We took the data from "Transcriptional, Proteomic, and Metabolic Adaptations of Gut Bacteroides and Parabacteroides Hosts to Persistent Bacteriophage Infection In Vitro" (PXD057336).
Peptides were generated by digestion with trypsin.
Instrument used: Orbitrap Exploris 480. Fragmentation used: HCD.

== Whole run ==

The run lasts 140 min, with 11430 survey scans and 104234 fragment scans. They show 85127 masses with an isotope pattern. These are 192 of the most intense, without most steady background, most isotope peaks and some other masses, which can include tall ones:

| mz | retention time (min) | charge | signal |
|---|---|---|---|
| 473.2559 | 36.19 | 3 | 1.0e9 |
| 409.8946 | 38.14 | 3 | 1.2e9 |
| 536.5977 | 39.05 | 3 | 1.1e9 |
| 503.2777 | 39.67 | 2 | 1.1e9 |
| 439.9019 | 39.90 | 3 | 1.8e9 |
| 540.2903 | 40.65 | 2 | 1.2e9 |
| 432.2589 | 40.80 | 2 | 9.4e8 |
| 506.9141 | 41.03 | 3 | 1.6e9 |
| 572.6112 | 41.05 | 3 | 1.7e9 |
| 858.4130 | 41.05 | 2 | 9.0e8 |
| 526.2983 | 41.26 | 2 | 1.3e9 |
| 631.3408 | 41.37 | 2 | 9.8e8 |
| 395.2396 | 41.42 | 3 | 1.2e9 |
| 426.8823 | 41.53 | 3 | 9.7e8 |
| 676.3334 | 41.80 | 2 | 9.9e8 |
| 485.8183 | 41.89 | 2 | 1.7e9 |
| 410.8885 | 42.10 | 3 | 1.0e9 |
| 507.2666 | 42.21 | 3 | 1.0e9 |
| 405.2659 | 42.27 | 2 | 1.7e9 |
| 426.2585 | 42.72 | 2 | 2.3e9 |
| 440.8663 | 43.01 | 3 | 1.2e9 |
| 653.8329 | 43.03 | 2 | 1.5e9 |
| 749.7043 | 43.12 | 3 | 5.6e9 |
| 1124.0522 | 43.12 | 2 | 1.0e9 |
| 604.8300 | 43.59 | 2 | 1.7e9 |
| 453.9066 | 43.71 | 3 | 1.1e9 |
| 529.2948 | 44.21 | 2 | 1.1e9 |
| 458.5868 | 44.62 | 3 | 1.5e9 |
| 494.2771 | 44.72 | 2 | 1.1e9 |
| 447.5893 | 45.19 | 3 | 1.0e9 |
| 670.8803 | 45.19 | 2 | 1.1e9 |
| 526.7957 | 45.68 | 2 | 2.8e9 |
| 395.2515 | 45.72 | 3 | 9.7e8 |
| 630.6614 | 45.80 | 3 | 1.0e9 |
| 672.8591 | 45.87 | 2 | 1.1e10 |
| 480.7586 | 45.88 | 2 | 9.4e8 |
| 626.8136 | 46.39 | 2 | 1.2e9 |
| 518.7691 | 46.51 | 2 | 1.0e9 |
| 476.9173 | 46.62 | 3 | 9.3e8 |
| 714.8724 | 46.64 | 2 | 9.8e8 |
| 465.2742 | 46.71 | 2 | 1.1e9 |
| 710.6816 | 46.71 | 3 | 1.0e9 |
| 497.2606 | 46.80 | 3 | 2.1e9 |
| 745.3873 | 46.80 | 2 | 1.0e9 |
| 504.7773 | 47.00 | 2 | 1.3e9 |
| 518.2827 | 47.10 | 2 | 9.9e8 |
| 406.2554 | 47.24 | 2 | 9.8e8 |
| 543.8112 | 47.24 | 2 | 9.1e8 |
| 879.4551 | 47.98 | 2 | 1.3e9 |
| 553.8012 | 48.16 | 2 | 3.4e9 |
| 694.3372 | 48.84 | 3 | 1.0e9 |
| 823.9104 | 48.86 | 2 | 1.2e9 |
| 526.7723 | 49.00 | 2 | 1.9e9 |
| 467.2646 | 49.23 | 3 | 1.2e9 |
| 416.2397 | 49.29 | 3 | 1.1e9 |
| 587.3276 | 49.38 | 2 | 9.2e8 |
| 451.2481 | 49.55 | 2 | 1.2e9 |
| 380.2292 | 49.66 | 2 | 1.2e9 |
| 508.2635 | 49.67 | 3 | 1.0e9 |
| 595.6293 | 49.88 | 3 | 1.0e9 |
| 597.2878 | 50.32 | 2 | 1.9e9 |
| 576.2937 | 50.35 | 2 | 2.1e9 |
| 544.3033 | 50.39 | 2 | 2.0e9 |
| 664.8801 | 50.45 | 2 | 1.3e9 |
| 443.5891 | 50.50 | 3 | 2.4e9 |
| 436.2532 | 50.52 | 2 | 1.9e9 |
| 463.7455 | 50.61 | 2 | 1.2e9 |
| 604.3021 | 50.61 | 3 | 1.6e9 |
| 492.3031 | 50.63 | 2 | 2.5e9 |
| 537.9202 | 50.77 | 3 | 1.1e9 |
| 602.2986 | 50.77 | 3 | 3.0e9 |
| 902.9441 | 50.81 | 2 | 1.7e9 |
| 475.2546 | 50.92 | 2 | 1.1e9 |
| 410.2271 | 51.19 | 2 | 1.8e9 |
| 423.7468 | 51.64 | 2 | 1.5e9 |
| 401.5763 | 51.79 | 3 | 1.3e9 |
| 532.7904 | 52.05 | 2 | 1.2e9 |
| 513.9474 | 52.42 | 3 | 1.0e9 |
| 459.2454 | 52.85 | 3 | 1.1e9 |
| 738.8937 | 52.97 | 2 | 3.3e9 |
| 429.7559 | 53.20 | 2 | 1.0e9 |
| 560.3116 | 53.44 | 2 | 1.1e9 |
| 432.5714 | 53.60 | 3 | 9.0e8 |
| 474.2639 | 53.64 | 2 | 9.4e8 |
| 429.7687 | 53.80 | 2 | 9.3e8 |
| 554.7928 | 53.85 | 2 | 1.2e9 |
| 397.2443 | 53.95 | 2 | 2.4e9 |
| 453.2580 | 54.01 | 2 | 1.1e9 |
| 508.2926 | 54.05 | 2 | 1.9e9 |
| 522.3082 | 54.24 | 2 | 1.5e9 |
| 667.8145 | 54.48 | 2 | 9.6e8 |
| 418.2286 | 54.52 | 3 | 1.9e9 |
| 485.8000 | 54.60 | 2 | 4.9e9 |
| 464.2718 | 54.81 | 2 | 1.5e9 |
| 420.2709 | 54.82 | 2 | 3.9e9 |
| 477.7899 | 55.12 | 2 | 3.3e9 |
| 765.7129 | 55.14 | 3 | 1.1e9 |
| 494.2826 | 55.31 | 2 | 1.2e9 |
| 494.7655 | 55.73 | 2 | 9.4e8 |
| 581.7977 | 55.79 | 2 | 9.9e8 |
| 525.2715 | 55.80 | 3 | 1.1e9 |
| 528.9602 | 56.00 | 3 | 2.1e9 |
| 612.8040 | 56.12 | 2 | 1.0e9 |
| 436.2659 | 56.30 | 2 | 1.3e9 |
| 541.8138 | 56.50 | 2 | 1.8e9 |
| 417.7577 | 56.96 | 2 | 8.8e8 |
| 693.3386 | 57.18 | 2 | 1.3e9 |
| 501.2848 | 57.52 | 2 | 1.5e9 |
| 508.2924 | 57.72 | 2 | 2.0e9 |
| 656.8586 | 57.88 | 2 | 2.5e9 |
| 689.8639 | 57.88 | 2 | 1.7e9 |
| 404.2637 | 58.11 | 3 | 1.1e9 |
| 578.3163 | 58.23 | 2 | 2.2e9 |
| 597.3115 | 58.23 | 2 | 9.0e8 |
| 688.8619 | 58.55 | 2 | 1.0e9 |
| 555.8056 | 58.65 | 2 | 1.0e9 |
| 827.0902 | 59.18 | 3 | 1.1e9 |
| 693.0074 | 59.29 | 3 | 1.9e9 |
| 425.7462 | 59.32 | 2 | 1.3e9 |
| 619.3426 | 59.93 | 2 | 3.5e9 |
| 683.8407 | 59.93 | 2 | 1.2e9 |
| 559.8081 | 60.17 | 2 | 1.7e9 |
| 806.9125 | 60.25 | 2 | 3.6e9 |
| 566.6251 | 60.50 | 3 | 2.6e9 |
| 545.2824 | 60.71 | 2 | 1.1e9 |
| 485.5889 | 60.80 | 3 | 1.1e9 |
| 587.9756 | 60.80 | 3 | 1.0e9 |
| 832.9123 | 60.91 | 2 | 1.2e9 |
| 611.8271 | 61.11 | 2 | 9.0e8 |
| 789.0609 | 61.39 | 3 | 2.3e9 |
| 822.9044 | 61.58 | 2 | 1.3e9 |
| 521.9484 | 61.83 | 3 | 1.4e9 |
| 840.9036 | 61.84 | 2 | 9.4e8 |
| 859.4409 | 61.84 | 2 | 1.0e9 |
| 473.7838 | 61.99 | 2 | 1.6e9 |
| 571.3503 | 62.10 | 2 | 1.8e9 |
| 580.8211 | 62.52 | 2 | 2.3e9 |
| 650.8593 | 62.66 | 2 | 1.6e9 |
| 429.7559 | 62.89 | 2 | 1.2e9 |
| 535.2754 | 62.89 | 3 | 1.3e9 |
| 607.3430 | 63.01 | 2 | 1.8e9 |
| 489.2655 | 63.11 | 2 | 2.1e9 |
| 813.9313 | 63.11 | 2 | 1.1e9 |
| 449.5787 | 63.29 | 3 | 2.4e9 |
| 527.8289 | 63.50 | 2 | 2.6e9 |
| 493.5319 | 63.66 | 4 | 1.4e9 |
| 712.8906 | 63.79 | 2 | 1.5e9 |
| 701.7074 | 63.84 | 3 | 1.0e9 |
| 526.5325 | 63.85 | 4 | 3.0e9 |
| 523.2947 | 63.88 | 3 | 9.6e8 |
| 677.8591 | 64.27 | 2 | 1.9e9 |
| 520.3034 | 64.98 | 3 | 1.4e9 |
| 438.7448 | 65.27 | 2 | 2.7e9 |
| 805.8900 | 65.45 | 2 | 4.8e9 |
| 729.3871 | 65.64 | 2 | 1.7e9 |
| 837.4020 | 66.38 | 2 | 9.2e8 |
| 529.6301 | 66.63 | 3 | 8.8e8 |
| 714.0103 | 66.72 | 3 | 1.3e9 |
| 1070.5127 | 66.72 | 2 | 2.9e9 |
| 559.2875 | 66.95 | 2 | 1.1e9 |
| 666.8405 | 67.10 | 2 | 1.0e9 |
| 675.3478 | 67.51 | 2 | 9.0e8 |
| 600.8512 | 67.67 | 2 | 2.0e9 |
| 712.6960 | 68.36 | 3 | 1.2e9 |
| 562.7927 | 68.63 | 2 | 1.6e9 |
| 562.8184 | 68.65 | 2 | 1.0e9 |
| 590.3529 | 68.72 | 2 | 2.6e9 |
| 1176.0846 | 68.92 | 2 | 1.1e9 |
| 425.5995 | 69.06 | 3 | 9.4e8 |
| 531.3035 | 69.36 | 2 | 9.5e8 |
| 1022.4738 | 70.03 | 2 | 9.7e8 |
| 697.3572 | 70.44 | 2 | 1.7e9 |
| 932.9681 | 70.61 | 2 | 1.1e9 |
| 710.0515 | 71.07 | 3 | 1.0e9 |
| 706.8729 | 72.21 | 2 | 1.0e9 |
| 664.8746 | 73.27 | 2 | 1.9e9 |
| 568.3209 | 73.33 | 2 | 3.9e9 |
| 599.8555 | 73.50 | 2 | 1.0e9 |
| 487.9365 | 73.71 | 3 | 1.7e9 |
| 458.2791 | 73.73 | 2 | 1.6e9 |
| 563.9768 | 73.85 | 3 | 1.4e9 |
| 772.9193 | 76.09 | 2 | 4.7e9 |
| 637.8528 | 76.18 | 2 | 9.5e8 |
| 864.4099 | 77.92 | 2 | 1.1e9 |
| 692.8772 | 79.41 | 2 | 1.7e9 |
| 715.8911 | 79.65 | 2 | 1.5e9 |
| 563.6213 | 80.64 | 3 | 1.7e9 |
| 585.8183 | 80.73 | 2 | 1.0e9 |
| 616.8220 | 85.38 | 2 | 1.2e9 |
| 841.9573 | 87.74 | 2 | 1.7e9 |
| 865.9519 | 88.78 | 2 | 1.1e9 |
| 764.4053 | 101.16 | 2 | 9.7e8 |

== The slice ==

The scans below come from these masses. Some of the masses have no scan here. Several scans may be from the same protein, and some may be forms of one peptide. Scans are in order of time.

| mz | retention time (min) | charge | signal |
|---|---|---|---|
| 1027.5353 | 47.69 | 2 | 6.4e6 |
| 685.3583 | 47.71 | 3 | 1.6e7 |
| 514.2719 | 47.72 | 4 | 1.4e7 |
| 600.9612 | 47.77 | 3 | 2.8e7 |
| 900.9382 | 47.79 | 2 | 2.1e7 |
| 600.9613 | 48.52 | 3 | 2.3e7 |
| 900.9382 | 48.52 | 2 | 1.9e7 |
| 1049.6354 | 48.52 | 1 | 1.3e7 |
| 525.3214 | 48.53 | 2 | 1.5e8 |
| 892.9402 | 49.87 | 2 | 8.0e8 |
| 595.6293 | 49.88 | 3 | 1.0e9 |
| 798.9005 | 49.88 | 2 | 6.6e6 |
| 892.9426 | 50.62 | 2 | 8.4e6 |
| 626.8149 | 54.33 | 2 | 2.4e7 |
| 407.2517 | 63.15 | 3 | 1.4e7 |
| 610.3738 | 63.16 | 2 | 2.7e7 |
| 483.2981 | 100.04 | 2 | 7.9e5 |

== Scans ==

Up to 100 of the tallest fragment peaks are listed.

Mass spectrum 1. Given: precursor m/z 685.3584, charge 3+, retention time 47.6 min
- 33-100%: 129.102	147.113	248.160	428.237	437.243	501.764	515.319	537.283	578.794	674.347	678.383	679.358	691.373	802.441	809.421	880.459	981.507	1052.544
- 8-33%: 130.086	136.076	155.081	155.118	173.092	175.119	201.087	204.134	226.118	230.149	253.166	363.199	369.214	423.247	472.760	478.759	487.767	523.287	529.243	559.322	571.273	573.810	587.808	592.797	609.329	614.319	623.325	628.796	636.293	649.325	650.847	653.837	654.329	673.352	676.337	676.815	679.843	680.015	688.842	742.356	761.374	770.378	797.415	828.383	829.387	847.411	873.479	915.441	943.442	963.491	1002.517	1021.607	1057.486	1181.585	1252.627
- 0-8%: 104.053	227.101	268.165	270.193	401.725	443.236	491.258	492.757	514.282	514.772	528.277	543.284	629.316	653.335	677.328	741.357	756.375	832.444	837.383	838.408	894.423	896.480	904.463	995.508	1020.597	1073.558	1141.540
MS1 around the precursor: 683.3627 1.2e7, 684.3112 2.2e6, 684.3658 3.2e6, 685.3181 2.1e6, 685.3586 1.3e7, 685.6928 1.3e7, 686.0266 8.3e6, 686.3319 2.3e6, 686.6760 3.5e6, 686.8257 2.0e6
Top hit: LRSTTDKAEATAMYPGITK
Estimated probability: 0.99
Other contenders: none
Ion assignments: 515.319 [y5+], 129.102 [y1-H2O+], 674.347 [b6+], 880.459 [y8+], 679.358 [parent-H2O+++], 981.507 [y9+], 501.764 [b9++], 809.421 [y7+], 1052.544 [y10+], 428.237 [b8-H2O++], 437.243 [b8++], 248.160 [y2+], 537.283 [b10++], 678.383 [y6+], 147.113 [y1+], 802.441 [b7+], 136.076 [imm(Y)], 623.325 [b12++], 1181.585 [y11+], 873.479 [b8+], 847.411 [b16++], 614.319 [b12-H2O++], 587.808 [b11++], 770.378 [b14++], 173.092 [internal AT], 688.842 [b13++], 201.087 [internal AE], 130.086 [y1-NH3+], 559.322 [b5+], 155.081 [internal PG], 679.843 [b13-H2O++], 1002.517 [b9+], 1252.627 [y12+], 963.491 [y9-H2O+], 230.149 [y2-H2O+], 369.214 [internal PGIT], 253.166 [b2-NH3+], 761.374 [b14-H2O++], 491.258 [y9++], 270.193 [b2+], 492.757 [b9-H2O++], 528.277 [b10-H2O++], 268.165 [internal PGI], 1073.558 [b10+], 401.725 [b7++], 838.408 [b16-H2O++], 104.053 [imm(M)]

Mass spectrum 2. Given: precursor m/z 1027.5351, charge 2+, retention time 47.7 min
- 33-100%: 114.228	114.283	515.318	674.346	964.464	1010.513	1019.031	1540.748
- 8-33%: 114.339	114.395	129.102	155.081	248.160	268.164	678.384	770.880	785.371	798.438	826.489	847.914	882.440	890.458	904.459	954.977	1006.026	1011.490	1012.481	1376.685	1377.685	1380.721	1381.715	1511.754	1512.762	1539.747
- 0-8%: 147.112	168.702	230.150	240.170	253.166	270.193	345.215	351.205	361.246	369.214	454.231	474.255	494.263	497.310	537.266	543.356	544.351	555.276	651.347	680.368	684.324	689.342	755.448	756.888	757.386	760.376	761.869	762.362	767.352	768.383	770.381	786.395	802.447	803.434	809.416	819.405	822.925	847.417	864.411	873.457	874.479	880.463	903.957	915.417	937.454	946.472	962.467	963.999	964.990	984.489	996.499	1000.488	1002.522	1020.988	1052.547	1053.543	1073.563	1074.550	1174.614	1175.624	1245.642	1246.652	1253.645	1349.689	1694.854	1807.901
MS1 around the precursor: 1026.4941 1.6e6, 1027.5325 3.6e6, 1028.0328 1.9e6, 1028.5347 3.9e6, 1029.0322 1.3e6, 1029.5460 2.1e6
Same neutral mass as scan 1, at another charge and at about the same time. The peaks in common include scan 1's b16++, y1+, y2+, y5+, y6+, y7+, y8+ and y10+.
Top hit: LRSTTDKAEATAMYPGITK
Estimated probability: 0.99
Other contenders: none
Ion assignments: 515.318 [y5+], 674.346 [b6+], 1019.031 [parent-NH3++], 1539.747 [b14+], 248.160 [y2+], 678.384 [y6+], 1376.685 [b13+], 1511.754 [a14+], 268.164 [internal PGI], 1380.721 [y13+], 129.102 [y1-H2O+], 1002.522 [b9+], 369.214 [internal PGIT], 962.467 [y18-NH3++], 497.310 [y5-H2O+], 1246.652 [b12+ 13C], 1053.543 [y10+ 13C], 809.416 [y7+], 802.447 [b7+], 253.166 [b2-NH3+], 1052.547 [y10+], 761.869 [b14-NH3++], 880.463 [y8+], 1245.642 [b12+], 147.112 [y1+], 903.957 [b17++], 1175.624 [b11+ 13C], 270.193 [b2+], 230.150 [y2-H2O+], 770.381 [b14++], 1073.563 [b10+], 847.417 [b16++], 361.246 [y3+], 1174.614 [b11+]

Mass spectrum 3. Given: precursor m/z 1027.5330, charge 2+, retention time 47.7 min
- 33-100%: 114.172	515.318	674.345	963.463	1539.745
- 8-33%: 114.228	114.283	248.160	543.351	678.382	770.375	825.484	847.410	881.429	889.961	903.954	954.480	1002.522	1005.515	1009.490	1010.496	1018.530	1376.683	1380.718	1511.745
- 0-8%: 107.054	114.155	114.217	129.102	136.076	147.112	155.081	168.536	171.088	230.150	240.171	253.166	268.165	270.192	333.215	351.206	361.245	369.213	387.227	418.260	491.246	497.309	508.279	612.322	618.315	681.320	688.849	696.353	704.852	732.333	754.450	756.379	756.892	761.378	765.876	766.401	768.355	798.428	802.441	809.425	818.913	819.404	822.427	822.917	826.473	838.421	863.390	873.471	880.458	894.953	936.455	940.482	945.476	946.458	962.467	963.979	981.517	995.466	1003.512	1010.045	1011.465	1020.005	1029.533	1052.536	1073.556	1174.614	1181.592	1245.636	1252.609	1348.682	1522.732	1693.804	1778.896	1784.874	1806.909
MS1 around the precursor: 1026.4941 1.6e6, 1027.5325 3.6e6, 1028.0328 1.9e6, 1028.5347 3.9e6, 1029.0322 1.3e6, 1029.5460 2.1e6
Same neutral mass as scan 1, at another charge and at about the same time. The peaks in common include scan 1's y5+, y6+, y7+, y8+, y9+, y10+, y11+ and y12+.
Top hit: LRSTTDKAEATAMYPGITK
Estimated probability: 0.99
Other contenders: none
Ion assignments: 515.318 [y5+], 1539.745 [b14+], 674.345 [b6+], 1018.530 [parent-H2O++], 903.954 [b17++], 1380.718 [y13+], 1376.683 [b13+], 678.382 [y6+], 248.160 [y2+], 1511.745 [a14+], 954.480 [b18++], 847.410 [b16++], 770.375 [b14++], 1002.522 [b9+], 1245.636 [b12+], 809.425 [y7+], 1806.909 [b17+], 880.458 [y8+], 1073.556 [b10+], 1052.536 [y10+], 497.309 [y5-H2O+], 369.213 [internal PGIT], 688.849 [b13++], 945.476 [b18-H2O++], 981.517 [y9+], 129.102 [y1-H2O+], 802.441 [b7+], 873.471 [b8+], 1174.614 [b11+], 147.112 [y1+], 962.467 [y18-NH3++], 155.081 [internal PG], 268.165 [internal PGI], 1252.609 [y12+], 1181.592 [y11+], 818.913 [b15++], 270.192 [b2+], 761.378 [b14-H2O++], 1348.682 [a13+], 361.245 [y3+], 230.150 [y2-H2O+], 1693.804 [b16+], 418.260 [y4+], 253.166 [b2-NH3+], 1784.874 [y17+], 1522.732 [b14-NH3+], 894.953 [b17-H2O++], 136.076 [imm(Y)]

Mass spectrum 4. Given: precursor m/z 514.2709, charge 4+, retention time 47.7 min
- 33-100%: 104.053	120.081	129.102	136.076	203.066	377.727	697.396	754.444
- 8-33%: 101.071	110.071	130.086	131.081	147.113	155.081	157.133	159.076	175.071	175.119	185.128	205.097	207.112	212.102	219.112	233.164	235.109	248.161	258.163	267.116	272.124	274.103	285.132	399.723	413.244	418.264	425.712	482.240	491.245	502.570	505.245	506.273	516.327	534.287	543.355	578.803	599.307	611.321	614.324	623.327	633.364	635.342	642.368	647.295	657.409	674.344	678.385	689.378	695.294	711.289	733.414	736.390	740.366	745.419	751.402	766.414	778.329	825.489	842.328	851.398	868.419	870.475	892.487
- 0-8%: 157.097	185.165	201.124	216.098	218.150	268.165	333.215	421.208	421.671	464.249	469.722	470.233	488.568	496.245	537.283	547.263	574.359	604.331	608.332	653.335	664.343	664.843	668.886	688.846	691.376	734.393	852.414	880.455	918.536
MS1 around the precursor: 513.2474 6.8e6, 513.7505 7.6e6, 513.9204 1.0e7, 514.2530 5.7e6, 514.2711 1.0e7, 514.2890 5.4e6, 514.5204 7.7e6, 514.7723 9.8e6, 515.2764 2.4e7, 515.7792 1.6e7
The same neutral mass as scan 1, at another charge and at about the same time. Shared peaks include that scan's b6+, b10++, b12++, b13++, y1+, y2+, y6+ and y8+.
Top hit: LRSTTDKAEATAMYPGITK
Estimated probability: 0.99
Other contenders: none
Ion assignments: 136.076 [imm(Y)], 129.102 [y1-H2O+], 104.053 [imm(M)], 147.113 [y1+], 258.163 [y5++], 272.124 [internal AEA], 623.327 [b12++], 614.324 [b12-H2O++], 578.803 [b11-H2O++], 248.161 [y2+], 678.385 [y6+], 130.086 [y1-NH3+], 418.264 [y4+], 674.344 [b6+], 688.846 [b13++], 880.455 [y8+], 268.165 [internal PGI], 201.124 [y4-NH3++], 537.283 [b10++]

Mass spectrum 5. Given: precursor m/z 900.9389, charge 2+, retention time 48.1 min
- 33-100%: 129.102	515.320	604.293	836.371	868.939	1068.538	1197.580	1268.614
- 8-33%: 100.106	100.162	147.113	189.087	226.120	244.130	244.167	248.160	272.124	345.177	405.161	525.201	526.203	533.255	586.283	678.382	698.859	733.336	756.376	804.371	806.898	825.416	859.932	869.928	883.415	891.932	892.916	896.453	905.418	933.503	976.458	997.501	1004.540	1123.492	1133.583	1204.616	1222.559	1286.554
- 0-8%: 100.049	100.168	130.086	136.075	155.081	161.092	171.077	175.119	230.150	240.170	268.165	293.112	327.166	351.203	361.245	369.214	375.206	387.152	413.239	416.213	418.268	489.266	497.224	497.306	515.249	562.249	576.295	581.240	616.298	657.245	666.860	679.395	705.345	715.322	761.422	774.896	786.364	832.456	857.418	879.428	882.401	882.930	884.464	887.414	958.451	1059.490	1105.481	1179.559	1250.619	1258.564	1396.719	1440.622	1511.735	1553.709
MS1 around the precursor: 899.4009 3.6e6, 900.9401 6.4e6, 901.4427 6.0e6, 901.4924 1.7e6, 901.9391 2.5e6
Compared with scan 3, this peptide measures about 253.19 Da lighter. The peaks in common include that scan's y1+, y2+, y3+, y4+, y5+ and y6+. Moved by the same mass, divided by the ion's charge: scan 3's b13+ to 1123.492 (b11+ here), b13++ to 562.249 (b11++ here), b14+ to 1286.554 (b12+ here), b16+ to 1440.622 (b14+ here), b17+ to 1553.709 (b15+ here).
Top hit: STTDKAEATAM[Oxidation]YPGITK
Estimated probability: 0.99
Other contenders: none
Ion assignments: 868.939 [parent-CH4SO++], 515.320 [y5+], 1268.614 [y12+], 129.102 [y1-H2O+], 1197.580 [y11+], 1068.538 [y10+], 604.293 [b6+], 248.160 [y2+], 997.501 [y9+], 733.336 [b7+], 891.932 [parent-H2O++], 1286.554 [b12+], 698.859 [y13++], 678.382 [y6+], 1204.616 [y12-CH4SO+], 804.371 [b8+], 896.453 [y8+], 244.130 [internal DK], 586.283 [b6-H2O+], 189.087 [b2+], 405.161 [b4+], 1133.583 [y11-CH4SO+], 806.898 [y15++], 147.113 [y1+], 533.255 [b5+], 825.416 [y7+], 1123.492 [b11+], 1004.540 [y10-CH4SO+], 345.177 [internal TDK], 272.124 [b3-H2O+], 756.376 [y14++], 933.503 [y9-CH4SO+], 905.418 [b9+], 1222.559 [b12-CH4SO+], 976.458 [b10+], 369.214 [internal PGIT], 1553.709 [b15+], 327.166 [internal TDK-H2O], 136.075 [imm(Y)], 387.152 [b4-H2O+], 832.456 [y8-CH4SO+], 418.268 [y4+], 666.860 [y13-CH4SO++], 230.150 [y2-H2O+], 887.414 [b9-H2O+], 1396.719 [y13+], 1059.490 [b11-CH4SO+], 155.081 [internal PG], 268.165 [internal PGI], 161.092 [a2+], 130.086 [y1-NH3+], 761.422 [y7-CH4SO+], 515.249 [b5-H2O+], 774.896 [y15-CH4SO++], 857.418 [y16++], 786.364 [b8-H2O+], 361.245 [y3+], 1440.622 [b14+], 705.345 [a7+], 576.295 [a6+], 497.306 [y5-H2O+], 562.249 [b11++], 1511.735 [y14+], 958.451 [b10-H2O+], 416.213 [internal TDKA], 171.077 [b2-H2O+], 715.322 [b7-H2O+], 1105.481 [b11-H2O+], 879.428 [y8-NH3+], 1258.564 [a12+]

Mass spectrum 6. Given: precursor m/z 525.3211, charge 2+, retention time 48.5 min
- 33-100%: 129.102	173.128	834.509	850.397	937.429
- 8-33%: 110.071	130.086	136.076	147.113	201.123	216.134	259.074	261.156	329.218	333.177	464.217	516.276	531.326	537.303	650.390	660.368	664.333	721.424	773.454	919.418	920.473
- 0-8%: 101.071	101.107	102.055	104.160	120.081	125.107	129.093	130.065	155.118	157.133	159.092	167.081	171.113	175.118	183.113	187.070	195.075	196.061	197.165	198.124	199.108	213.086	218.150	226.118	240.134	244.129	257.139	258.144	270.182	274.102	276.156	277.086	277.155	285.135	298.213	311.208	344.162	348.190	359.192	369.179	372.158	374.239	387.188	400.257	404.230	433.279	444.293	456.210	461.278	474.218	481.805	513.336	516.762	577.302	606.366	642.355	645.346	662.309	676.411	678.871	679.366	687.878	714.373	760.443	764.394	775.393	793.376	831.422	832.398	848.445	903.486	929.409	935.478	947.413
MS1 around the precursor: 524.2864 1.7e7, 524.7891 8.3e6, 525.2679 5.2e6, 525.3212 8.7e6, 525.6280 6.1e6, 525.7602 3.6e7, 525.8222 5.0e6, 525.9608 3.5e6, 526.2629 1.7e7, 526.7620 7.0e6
Top hit: SKLALYINK
Estimated probability: 0.99
Other contenders: none
Ion assignments: 129.102 [y1-H2O+], 834.509 [y7+], 216.134 [b2+], 721.424 [y6+], 147.113 [y1+], 261.156 [y2+], 329.218 [b3+], 130.086 [y1-NH3+], 136.076 [imm(Y)], 537.303 [y4+], 650.390 [y5+], 311.208 [b3-H2O+], 374.239 [y3+], 198.124 [b2-H2O+], 481.805 [y8++], 461.278 [internal LALY], 348.190 [internal ALY], 400.257 [b4+], 244.129 [y2-NH3+], 513.336 [b5+], 298.213 [internal LAL], 101.107 [imm(K)], 199.108 [b2-NH3+]

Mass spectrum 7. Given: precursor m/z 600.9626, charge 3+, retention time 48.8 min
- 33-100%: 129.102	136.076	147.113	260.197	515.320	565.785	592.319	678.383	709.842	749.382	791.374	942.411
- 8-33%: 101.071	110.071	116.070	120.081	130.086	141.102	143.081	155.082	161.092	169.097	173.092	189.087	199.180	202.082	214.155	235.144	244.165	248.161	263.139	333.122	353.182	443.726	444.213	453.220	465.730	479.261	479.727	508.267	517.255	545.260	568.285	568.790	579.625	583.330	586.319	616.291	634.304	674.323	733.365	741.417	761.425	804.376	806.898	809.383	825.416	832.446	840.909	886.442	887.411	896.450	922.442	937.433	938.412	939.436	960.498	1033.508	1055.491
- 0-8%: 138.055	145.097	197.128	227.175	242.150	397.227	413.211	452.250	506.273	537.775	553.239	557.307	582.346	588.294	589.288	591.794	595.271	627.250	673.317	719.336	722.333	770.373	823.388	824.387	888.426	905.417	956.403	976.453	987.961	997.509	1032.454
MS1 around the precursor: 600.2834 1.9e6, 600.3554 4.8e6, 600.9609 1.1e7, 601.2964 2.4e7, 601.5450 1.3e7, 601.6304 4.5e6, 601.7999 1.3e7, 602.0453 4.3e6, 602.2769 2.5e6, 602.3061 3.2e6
The same neutral mass as scan 5, in a different charge state. Shared peaks include scan 5's y1+, y2+, y5+, y6+, y7+, y8+, y9+ and y15++.
Top hit: STTDKAEATAM[Oxidation]YPGITK
Estimated probability: 0.99
Other contenders: none
Ion assignments: 136.076 [imm(Y)], 515.320 [y5+], 147.113 [y1+], 129.102 [y1-H2O+], 678.383 [y6+], 825.416 [y7+], 189.087 [b2+], 161.092 [a2+], 130.086 [y1-NH3+], 579.625 [parent-CH4SO+++], 248.161 [y2+], 887.411 [b9-H2O+], 896.450 [y8+], 453.220 [b9++], 444.213 [b9-H2O++], 804.376 [b8+], 116.070 [y2-NH3++], 806.898 [y15++], 479.727 [b10-H2O++], 976.453 [b10+], 905.417 [b9+], 553.239 [b11-H2O++], 997.509 [y9+], 413.211 [y7++]
Looks chimeric with: APFHYGPGDIK/2 at m/z 601.30, with 169.097 [b2+], 260.197 [y2+], 586.319 [y6+], 616.291 [b5+], 749.382 [y7+], 886.442 [y8+], 942.411 [b9+], 1033.508 [y9+], 1055.491 [b10+]

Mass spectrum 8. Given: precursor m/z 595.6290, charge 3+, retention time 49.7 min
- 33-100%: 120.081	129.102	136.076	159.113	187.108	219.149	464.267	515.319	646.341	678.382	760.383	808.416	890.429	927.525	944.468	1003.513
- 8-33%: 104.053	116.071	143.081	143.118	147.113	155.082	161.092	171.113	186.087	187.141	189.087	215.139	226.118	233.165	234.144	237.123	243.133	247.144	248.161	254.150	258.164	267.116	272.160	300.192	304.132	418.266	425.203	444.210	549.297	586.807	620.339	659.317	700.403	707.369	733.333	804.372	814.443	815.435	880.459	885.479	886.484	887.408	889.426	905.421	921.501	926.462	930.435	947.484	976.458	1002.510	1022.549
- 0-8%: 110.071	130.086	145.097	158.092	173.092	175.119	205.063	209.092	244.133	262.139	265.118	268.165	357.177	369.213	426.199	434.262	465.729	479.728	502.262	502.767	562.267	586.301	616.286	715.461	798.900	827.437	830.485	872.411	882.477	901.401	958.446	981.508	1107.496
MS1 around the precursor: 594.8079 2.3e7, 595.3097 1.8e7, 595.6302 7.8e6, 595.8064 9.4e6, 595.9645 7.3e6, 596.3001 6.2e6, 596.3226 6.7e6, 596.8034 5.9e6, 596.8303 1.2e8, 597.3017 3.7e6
Compared with scan 5, the neutral mass is about 16.00 Da lighter. Recurring here: that scan's b8+, b9+, b10+, y1+, y2+, y4+, y5+ and y6+. Moved by the same mass, divided by the ion's charge: scan 5's b11+ to 1107.496, y8+ to 880.459, y9+ to 981.508, y15++ to 798.900.
Top hit: STTDKAEATAMYPGITK
Estimated probability: 0.99
Other contenders: none
Ion assignments: 515.319 [y5+], 136.076 [imm(Y)], 678.382 [y6+], 129.102 [y1-H2O+], 104.053 [imm(M)], 880.459 [y8+], 161.092 [a2+], 189.087 [b2+], 147.113 [y1+], 304.132 [internal TAM], 976.458 [b10+], 804.372 [b8+], 887.408 [b9-H2O+], 116.071 [y2-NH3++], 248.161 [y2+], 272.160 [internal GIT], 254.150 [internal GIT-H2O], 418.266 [y4+], 733.333 [b7+], 444.210 [b9-H2O++], 905.421 [b9+], 258.164 [y5++], 262.139 [a3+], 479.728 [b10-H2O++], 130.086 [y1-NH3+], 958.446 [b10-H2O+], 981.508 [y9+], 798.900 [y15++], 1107.496 [b11+], 268.165 [internal PGI], 369.213 [internal PGIT]
Looks chimeric with: SVLENPDSISK/2 at m/z 594.81, with 187.108 [b2+], 234.144 [y2+], 300.192 [b3+], 434.262 [y4+], 646.341 [y6+], 760.383 [y7+], 889.426 [y8+], 1002.510 [y9+]

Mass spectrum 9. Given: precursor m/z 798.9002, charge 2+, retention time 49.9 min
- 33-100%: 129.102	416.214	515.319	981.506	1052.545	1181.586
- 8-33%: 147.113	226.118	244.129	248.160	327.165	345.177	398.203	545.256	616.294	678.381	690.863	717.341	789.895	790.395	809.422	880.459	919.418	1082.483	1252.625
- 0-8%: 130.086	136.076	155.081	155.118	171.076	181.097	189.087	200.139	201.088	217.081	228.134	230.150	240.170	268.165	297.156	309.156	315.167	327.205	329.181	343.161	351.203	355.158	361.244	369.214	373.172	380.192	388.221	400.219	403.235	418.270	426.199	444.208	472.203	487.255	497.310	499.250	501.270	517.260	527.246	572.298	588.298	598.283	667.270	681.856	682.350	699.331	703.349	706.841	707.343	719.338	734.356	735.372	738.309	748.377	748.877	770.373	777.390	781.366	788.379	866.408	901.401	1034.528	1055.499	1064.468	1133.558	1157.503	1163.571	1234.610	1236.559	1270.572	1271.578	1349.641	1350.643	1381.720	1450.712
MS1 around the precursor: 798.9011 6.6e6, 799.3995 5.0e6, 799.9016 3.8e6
Compared with scan 8, this peptide measures about 188.08 Da lighter. The two peak together, so the shorter may have broken off the longer in the ion source. Shared peaks include scan 8's y1+, y2+, y4+, y5+, y6+, y8+ and y9+. Shifted by that mass: scan 8's b7+ to 545.256 (b5+ here), b8+ to 616.294 (b6+ here), b9+ to 717.341 (b7+ here), b10+ to 788.379 (b8+ here), b11+ to 919.418 (b9+ here).
Top hit: TDKAEATAMYPGITK
Estimated probability: 0.99
Other contenders: none
Ion assignments: 129.102 [y1-H2O+], 515.319 [y5+], 1052.545 [y10+], 416.214 [b4+], 1181.586 [y11+], 981.506 [y9+], 1252.625 [y12+], 248.160 [y2+], 678.381 [y6+], 690.863 [y13++], 545.256 [b5+], 880.459 [y8+], 398.203 [b4-H2O+], 616.294 [b6+], 809.422 [y7+], 790.395 [parent-H2O++ 13C], 345.177 [b3+], 1082.483 [b10+], 789.895 [parent-H2O++], 147.113 [y1+], 244.129 [internal DK], 327.165 [b3-H2O+], 919.418 [b9+], 717.341 [b7+], 788.379 [b8+], 497.310 [y5-H2O+], 369.214 [internal PGIT], 217.081 [b2+], 230.150 [y2-H2O+], 699.331 [b7-H2O+], 268.165 [internal PGI], 748.877 [y14++ 13C], 527.246 [b5-H2O+], 136.076 [imm(Y)], 1064.468 [b10-H2O+], 1236.559 [b12+], 1163.571 [y11-H2O+], 1350.643 [b13+ 13C], 1349.641 [b13+], 155.081 [internal PG], 748.377 [y14++], 130.086 [y1-NH3+], 418.270 [y4+], 400.219 [internal KAEA], 682.350 [y13-NH3++], 770.373 [b8-H2O+], 598.283 [b6-H2O+], 329.181 [internal KAE], 588.298 [a6+], 517.260 [a5+], 361.244 [y3+], 901.401 [b9-H2O+], 1234.610 [y12-H2O+], 200.139 [internal KA], 189.087 [a2+], 681.856 [y13-H2O++], 315.167 [internal DKA], 444.208 [internal DKAE], 388.221 [a4+], 373.172 [internal AEAT], 201.088 [internal AE], 1034.528 [y10-H2O+]

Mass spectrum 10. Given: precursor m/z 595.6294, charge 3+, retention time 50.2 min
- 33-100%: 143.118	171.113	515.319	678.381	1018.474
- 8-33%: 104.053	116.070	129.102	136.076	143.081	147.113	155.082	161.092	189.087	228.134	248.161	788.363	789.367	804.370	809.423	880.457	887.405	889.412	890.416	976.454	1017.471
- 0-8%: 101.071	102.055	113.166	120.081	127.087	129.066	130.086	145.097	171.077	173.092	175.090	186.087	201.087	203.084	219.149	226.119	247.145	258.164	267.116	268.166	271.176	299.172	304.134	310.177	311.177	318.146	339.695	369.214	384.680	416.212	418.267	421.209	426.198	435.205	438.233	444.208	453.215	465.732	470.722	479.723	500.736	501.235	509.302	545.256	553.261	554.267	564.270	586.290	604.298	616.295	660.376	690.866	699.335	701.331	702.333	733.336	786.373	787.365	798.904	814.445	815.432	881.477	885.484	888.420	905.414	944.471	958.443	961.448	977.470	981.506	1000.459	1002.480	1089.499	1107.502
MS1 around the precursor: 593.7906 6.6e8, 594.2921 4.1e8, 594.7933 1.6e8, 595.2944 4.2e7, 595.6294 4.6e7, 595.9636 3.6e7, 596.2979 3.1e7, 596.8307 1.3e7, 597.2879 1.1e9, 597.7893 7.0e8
Same precursor as scan 8 and at about the same time. Recurring here: scan 8's y2+, y4+, y5+, y5++, y6+, y8+, y9+ and y15++.
Top hit: STTDKAEATAMYPGITK
Estimated probability: 0.99
Other contenders: none
Ion assignments: 143.118 [internal GI-CO], 515.319 [y5+], 678.381 [y6+], 171.113 [internal GI], 136.076 [imm(Y)], 809.423 [y7+], 104.053 [imm(M)], 129.102 [y1-H2O+], 880.457 [y8+], 189.087 [b2+], 161.092 [a2+], 147.113 [y1+], 804.370 [b8+], 248.161 [y2+], 116.070 [y2-NH3++], 976.454 [b10+], 887.405 [b9-H2O+], 155.082 [internal PG], 258.164 [y5++], 444.208 [b9-H2O++], 733.336 [b7+], 586.290 [b6-H2O+], 479.723 [b10-H2O++], 958.443 [b10-H2O+], 418.267 [y4+], 173.092 [internal AT], 1107.502 [b11+], 905.414 [b9+], 981.506 [y9+], 145.097 [internal AT-CO], 304.134 [internal TAM], 369.214 [internal PGIT], 127.087 [internal PG-CO], 268.166 [internal PGI], 453.215 [b9++], 798.904 [y15++], 130.086 [y1-NH3+], 171.077 [b2-H2O+], 102.055 [imm(E)], 604.298 [b6+], 660.376 [y6-H2O+], 786.373 [b8-H2O+], 1089.499 [b11-H2O+], 339.695 [y6++], 318.146 [internal YPG], 416.212 [internal TDKA], 175.090 [internal AM-CO], 690.866 [y13++], 201.087 [internal AE], 203.084 [internal AM]

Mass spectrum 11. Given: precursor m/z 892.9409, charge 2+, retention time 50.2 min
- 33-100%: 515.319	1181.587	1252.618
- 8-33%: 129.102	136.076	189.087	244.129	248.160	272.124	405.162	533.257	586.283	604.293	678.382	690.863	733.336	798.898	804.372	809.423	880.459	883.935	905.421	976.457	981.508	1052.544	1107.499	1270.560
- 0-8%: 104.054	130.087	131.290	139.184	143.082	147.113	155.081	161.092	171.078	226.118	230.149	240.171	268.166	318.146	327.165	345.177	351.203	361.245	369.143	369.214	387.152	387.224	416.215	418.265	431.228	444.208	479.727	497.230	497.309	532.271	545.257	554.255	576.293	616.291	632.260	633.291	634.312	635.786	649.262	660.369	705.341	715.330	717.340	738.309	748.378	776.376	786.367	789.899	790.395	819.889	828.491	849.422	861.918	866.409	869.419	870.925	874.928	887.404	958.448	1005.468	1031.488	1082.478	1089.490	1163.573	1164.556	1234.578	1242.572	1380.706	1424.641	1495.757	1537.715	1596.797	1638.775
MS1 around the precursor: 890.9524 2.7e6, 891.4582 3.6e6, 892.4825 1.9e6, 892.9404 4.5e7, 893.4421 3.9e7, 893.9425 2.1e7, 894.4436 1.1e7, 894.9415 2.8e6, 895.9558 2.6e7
The same neutral mass as scan 10, in a different charge state and at about the same time. Shared peaks include that scan's y4+, y5+, y6+, y7+, y8+, y9+, y13++ and y15++.
Top hit: STTDKAEATAMYPGITK
Estimated probability: 0.99
Other contenders: none
Ion assignments: 515.319 [y5+], 1252.618 [y12+], 1181.587 [y11+], 1052.544 [y10+], 1270.560 [b12+], 129.102 [y1-H2O+], 248.160 [y2+], 604.293 [b6+], 981.508 [y9+], 883.935 [parent-H2O++], 678.382 [y6+], 733.336 [b7+], 1107.499 [b11+], 690.863 [y13++], 880.459 [y8+], 804.372 [b8+], 798.898 [y15++], 809.423 [y7+], 244.129 [internal DK], 189.087 [b2+], 405.162 [b4+], 976.457 [b10+], 586.283 [b6-H2O+], 533.257 [b5+], 905.421 [b9+], 272.124 [b3-H2O+], 136.076 [imm(Y)], 748.378 [y14++], 345.177 [internal TDK], 369.214 [internal PGIT], 268.166 [internal PGI], 147.113 [y1+], 155.081 [internal PG], 1537.715 [b15+], 387.152 [b4-H2O+], 327.165 [internal TDK-H2O], 230.149 [y2-H2O+], 418.265 [y4+], 1424.641 [b14+], 1495.757 [y14+], 1089.490 [b11-H2O+], 849.422 [y16++], 497.309 [y5-H2O+], 318.146 [internal YPG], 161.092 [a2+], 1242.572 [a12+], 958.448 [b10-H2O+], 361.245 [y3+], 887.404 [b9-H2O+], 635.786 [b12++], 130.087 [y1-NH3+], 416.215 [internal TDKA], 1163.573 [y11-H2O+], 104.054 [imm(M)], 790.395 [y15-H2O++ 13C], 444.208 [b9-H2O++], 171.078 [b2-H2O+], 776.376 [a8+], 660.369 [y6-H2O+], 554.255 [b11++], 715.330 [b7-H2O+], 789.899 [y15-H2O++], 1596.797 [y15+], 479.727 [b10-H2O++], 786.367 [b8-H2O+], 1638.775 [b16+], 705.341 [a7+], 431.228 [internal YPGI], 1164.556 [y11-NH3+], 819.889 [b16++]

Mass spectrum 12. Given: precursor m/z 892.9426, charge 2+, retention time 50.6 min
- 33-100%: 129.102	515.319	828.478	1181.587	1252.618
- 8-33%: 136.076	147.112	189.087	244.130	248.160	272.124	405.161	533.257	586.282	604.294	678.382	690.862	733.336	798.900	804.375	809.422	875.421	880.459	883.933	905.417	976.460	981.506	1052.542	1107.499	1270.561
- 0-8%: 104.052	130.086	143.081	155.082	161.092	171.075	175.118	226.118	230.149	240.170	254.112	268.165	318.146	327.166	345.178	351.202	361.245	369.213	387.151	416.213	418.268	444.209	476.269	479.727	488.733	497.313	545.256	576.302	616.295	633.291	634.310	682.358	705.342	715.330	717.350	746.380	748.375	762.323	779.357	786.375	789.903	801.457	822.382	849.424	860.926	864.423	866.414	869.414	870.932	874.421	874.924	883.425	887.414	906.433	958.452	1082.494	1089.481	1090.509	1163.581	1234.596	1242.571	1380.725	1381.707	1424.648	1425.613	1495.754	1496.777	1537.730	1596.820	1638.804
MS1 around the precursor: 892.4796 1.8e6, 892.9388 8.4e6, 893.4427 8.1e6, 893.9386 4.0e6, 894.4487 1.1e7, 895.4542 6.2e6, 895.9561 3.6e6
Same precursor as scan 11 and at about the same time. Shared peaks include scan 11's y10+, y11+, y12+, y13++, y14+, y14++, y15++ and y16++.
Top hit: STTDKAEATAMYPGITK
Estimated probability: 0.99
Other contenders: none
Ion assignments: 515.319 [y5+], 1252.618 [y12+], 1181.587 [y11+], 129.102 [y1-H2O+], 248.160 [y2+], 883.933 [parent-H2O++], 1052.542 [y10+], 604.294 [b6+], 1270.561 [b12+], 981.506 [y9+], 678.382 [y6+], 733.336 [b7+], 880.459 [y8+], 1107.499 [b11+], 690.862 [y13++], 804.375 [b8+], 809.422 [y7+], 586.282 [b6-H2O+], 405.161 [b4+], 244.130 [internal DK], 189.087 [b2+], 798.900 [y15++], 976.460 [b10+], 147.112 [y1+], 533.257 [b5+], 136.076 [imm(Y)], 905.417 [b9+], 272.124 [b3-H2O+], 155.082 [internal PG], 345.178 [internal TDK], 268.165 [internal PGI], 1537.730 [b15+], 748.375 [y14++], 369.213 [internal PGIT], 387.151 [b4-H2O+], 327.166 [internal TDK-H2O], 1380.725 [y13+], 418.268 [y4+], 497.313 [y5-H2O+], 318.146 [internal YPG], 230.149 [y2-H2O+], 161.092 [a2+], 887.414 [b9-H2O+], 1089.481 [b11-H2O+], 849.424 [y16++], 958.452 [b10-H2O+], 1424.648 [b14+], 1495.754 [y14+], 1242.571 [a12+], 130.086 [y1-NH3+], 705.342 [a7+], 1163.581 [y11-H2O+], 104.052 [imm(M)], 444.209 [b9-H2O++], 361.245 [y3+], 576.302 [a6+], 416.213 [internal TDKA], 171.075 [b2-H2O+], 488.733 [b10++], 479.727 [b10-H2O++], 789.903 [y15-H2O++], 715.330 [b7-H2O+]

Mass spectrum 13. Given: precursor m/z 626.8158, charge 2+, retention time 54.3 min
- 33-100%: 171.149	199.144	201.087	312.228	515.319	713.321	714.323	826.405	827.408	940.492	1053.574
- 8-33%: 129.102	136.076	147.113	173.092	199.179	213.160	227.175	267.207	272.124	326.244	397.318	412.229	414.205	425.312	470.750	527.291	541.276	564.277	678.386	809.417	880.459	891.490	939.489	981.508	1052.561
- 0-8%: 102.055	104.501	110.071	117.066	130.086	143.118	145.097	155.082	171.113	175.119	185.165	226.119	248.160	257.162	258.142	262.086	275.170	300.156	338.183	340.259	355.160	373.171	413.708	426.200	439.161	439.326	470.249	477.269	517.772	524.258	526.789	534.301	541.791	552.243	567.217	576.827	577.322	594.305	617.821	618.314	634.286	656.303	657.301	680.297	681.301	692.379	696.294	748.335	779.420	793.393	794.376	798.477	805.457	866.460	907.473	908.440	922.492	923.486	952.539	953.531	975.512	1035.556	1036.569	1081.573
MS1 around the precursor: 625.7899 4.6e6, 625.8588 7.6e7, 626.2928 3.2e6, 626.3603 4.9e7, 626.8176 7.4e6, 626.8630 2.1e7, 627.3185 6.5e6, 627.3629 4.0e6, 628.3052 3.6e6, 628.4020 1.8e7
Compared with scan 9, this peptide measures about 344.17 Da lighter. The peaks in common include scan 9's y1+, y2+, y5+, y6+, y7+, y8+ and y9+. Moved by the same mass: that scan's b5+ to 201.087 (b2+ here), b6+ to 272.124 (b3+ here), b7+ to 373.171 (b4+ here).
Top hit: AEATAMYPGITK
Estimated probability: 0.99
Other contenders: none
Ion assignments: 201.087 [b2+], 515.319 [y5+], 173.092 [a2+], 809.417 [y7+], 880.459 [y8+], 678.386 [y6+], 981.508 [y9+], 129.102 [y1-H2O+], 147.113 [y1+], 272.124 [b3+], 136.076 [imm(Y)], 355.160 [b4-H2O+], 248.160 [y2+], 373.171 [b4+], 102.055 [imm(E)], 426.200 [b5-H2O+], 130.086 [y1-NH3+], 517.772 [y10-H2O++]
Looks chimeric with: VVLLLGDEHQK/2 at m/z 625.86, with 199.144 [b2+], 275.170 [y2+], 312.228 [b3+], 412.229 [y3+], 425.312 [b4+], 541.276 [y4+], 656.303 [y5+], 713.321 [y6+], 826.405 [y7+], 939.489 [y8+]

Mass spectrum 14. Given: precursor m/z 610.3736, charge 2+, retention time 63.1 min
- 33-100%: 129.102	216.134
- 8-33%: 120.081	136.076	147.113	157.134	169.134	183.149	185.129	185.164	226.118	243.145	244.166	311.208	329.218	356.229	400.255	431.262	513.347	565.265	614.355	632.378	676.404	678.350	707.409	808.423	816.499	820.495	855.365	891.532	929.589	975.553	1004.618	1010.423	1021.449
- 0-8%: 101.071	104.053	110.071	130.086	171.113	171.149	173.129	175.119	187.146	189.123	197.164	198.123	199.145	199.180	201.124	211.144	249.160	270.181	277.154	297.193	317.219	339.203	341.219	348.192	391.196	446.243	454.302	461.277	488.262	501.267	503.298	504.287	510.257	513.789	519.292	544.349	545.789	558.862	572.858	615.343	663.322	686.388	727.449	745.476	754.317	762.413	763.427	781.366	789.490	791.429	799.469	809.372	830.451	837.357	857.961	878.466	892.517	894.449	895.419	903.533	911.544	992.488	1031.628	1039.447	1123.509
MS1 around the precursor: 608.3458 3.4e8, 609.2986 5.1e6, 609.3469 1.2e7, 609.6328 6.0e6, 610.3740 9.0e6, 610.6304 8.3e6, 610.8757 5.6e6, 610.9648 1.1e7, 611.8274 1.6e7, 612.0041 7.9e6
Relative to scan 6, this peptide measures about 170.11 Da heavier. The peaks in common include that scan's b2+, b3+ and b4+. Shifted by that mass: that scan's y1+ to 317.219 (y3+ here), y2+ to 431.262 (y4+ here), y3+ to 544.349 (y5+ here), y4+ to 707.409 (y6+ here), y5+ to 820.495 (y7+ here).
Top hit: SKLALYINKLG
Estimated probability: 0.99
Other contenders: none
Ion assignments: 216.134 [b2+], 329.218 [b3+], 891.532 [y8+], 1004.618 [y9+], 311.208 [b3-H2O+], 707.409 [y6+], 136.076 [imm(Y)], 400.255 [b4+], 820.495 [y7+], 676.404 [b6+], 431.262 [y4+], 356.229 [internal INK], 317.219 [y3+], 789.490 [b7+], 198.123 [b2-H2O+], 1031.628 [b9+], 544.349 [y5+], 461.277 [internal LALY], 189.123 [y2+], 519.292 [internal YINK], 504.287 [internal LYIN], 348.192 [internal ALY], 171.113 [y2-H2O+], 572.858 [b10++], 903.533 [b8+], 391.196 [internal YIN]
Looks chimeric with: VVEHEC[Carbamidomethyl]TPSILGM[Oxidation]VDK/3 at m/z 610.63, with 147.113 [y1+], 199.145 [b2+], 565.265 [y5+], 678.350 [y6+], 754.317 [b6+], 855.365 [b7+], 878.466 [y8+], 1039.447 [b9+]

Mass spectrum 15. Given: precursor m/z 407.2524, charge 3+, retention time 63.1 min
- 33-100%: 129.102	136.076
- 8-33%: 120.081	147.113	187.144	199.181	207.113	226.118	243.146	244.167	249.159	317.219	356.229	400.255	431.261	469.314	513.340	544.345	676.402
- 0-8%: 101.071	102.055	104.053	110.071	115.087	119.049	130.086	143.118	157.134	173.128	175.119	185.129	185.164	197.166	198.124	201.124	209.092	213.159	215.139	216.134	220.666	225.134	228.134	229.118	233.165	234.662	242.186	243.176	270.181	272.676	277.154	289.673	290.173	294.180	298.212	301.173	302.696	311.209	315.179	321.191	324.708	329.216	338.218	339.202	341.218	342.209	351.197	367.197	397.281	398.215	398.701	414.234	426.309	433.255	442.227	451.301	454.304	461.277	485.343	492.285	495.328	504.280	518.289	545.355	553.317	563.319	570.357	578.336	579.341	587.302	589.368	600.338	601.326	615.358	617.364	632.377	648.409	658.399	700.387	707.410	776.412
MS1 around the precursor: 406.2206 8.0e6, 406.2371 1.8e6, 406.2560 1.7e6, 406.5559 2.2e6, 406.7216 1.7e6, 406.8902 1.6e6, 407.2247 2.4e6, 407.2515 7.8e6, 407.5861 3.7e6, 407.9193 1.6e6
Same neutral mass as scan 14, at another charge and at about the same time. Shared peaks include scan 14's b2+, b3+, b4+, b6+, y3+, y4+, y5+ and y6+.
Top hit: SKLALYINKLG
Estimated probability: 0.99
Other contenders: none
Ion assignments: 136.076 [imm(Y)], 431.261 [y4+], 513.340 [b5+], 356.229 [internal INK], 400.255 [b4+], 544.345 [y5+], 676.402 [b6+], 469.314 [internal INKL], 317.219 [y3+], 216.134 [b2+], 311.209 [b3-H2O+], 485.343 [a5+], 426.309 [internal KLAL], 707.410 [y6+], 414.234 [y4-NH3+], 198.124 [b2-H2O+], 329.216 [b3+], 648.409 [a6+], 298.212 [internal LAL], 272.676 [y5++], 495.328 [b5-H2O+], 461.277 [internal LALY], 504.280 [internal LYIN]

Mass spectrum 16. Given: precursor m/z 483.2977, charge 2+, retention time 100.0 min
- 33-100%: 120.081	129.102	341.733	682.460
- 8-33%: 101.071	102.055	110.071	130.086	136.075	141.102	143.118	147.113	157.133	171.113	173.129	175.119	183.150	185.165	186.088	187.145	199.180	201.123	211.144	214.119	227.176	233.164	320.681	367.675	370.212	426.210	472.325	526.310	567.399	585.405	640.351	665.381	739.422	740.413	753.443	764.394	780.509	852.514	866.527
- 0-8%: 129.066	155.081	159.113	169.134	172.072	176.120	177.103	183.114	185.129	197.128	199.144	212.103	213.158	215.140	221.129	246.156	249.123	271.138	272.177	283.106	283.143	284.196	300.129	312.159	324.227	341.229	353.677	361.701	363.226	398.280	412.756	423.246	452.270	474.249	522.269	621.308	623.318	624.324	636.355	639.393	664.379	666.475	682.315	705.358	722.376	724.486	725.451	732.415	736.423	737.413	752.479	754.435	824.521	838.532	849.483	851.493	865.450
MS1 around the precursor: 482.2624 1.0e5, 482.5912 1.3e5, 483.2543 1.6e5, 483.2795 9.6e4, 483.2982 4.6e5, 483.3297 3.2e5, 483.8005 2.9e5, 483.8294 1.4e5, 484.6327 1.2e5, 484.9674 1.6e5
Top hit: VNIIHKNK
Estimated probability: 0.80
Other contenders: something unlisted - 0.20
Ion assignments: 129.102 [y1-H2O+], 866.527 [y7+], 147.113 [y1+], 214.119 [b2+], 110.071 [imm(H)], 130.086 [y1-NH3+], 526.310 [y4+], 752.479 [y6+], 639.393 [y5+]
Looks chimeric with: LGIPLLIAR/2 at m/z 483.33, with 171.113 [b2+], 175.119 [y1+], 246.156 [y2+], 284.196 [b3+], 472.325 [y4+], 585.405 [y5+], 682.460 [y6+]

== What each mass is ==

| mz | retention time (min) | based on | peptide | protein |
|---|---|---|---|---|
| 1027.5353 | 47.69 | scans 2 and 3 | LRSTTDKAEATAMYPGITK | rpsT |
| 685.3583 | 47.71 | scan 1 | LRSTTDKAEATAMYPGITK | rpsT |
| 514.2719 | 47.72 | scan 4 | LRSTTDKAEATAMYPGITK | rpsT |
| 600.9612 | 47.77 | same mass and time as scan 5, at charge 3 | STTDKAEATAM[Oxidation]YPGITK | rpsT |
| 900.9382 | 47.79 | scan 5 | STTDKAEATAM[Oxidation]YPGITK | rpsT |
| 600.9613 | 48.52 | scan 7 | STTDKAEATAM[Oxidation]YPGITK | rpsT |
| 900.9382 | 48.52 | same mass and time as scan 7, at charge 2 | STTDKAEATAM[Oxidation]YPGITK | rpsT |
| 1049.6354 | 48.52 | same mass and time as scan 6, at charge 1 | SKLALYINK | rpsT |
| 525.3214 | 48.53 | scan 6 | SKLALYINK | rpsT |
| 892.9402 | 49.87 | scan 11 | STTDKAEATAMYPGITK | rpsT |
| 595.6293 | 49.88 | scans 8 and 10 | STTDKAEATAMYPGITK | rpsT |
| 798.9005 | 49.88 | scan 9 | TDKAEATAMYPGITK | rpsT |
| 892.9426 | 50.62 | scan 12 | STTDKAEATAMYPGITK | rpsT |
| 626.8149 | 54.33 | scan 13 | AEATAMYPGITK | rpsT |
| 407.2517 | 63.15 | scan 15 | SKLALYINKLG | rpsT |
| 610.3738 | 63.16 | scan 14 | SKLALYINKLG | rpsT |
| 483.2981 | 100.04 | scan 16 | VNIIHKNK (uncertain) | a variant or close relative of rpsT, if the peptide is right |

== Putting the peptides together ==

- Scans 1, 2, 3, 4, 5, 6, 7, 8, 9, 10, 11, 12, 13, 14 and 15: 6 peptides of Small ribosomal subunit protein bS20 (rpsT, A0A3E4IPG9, Bacteroides intestinalis). These scans cover residues 35-53 and 74-84 of its 84 residues. Scan 16 may belong here too.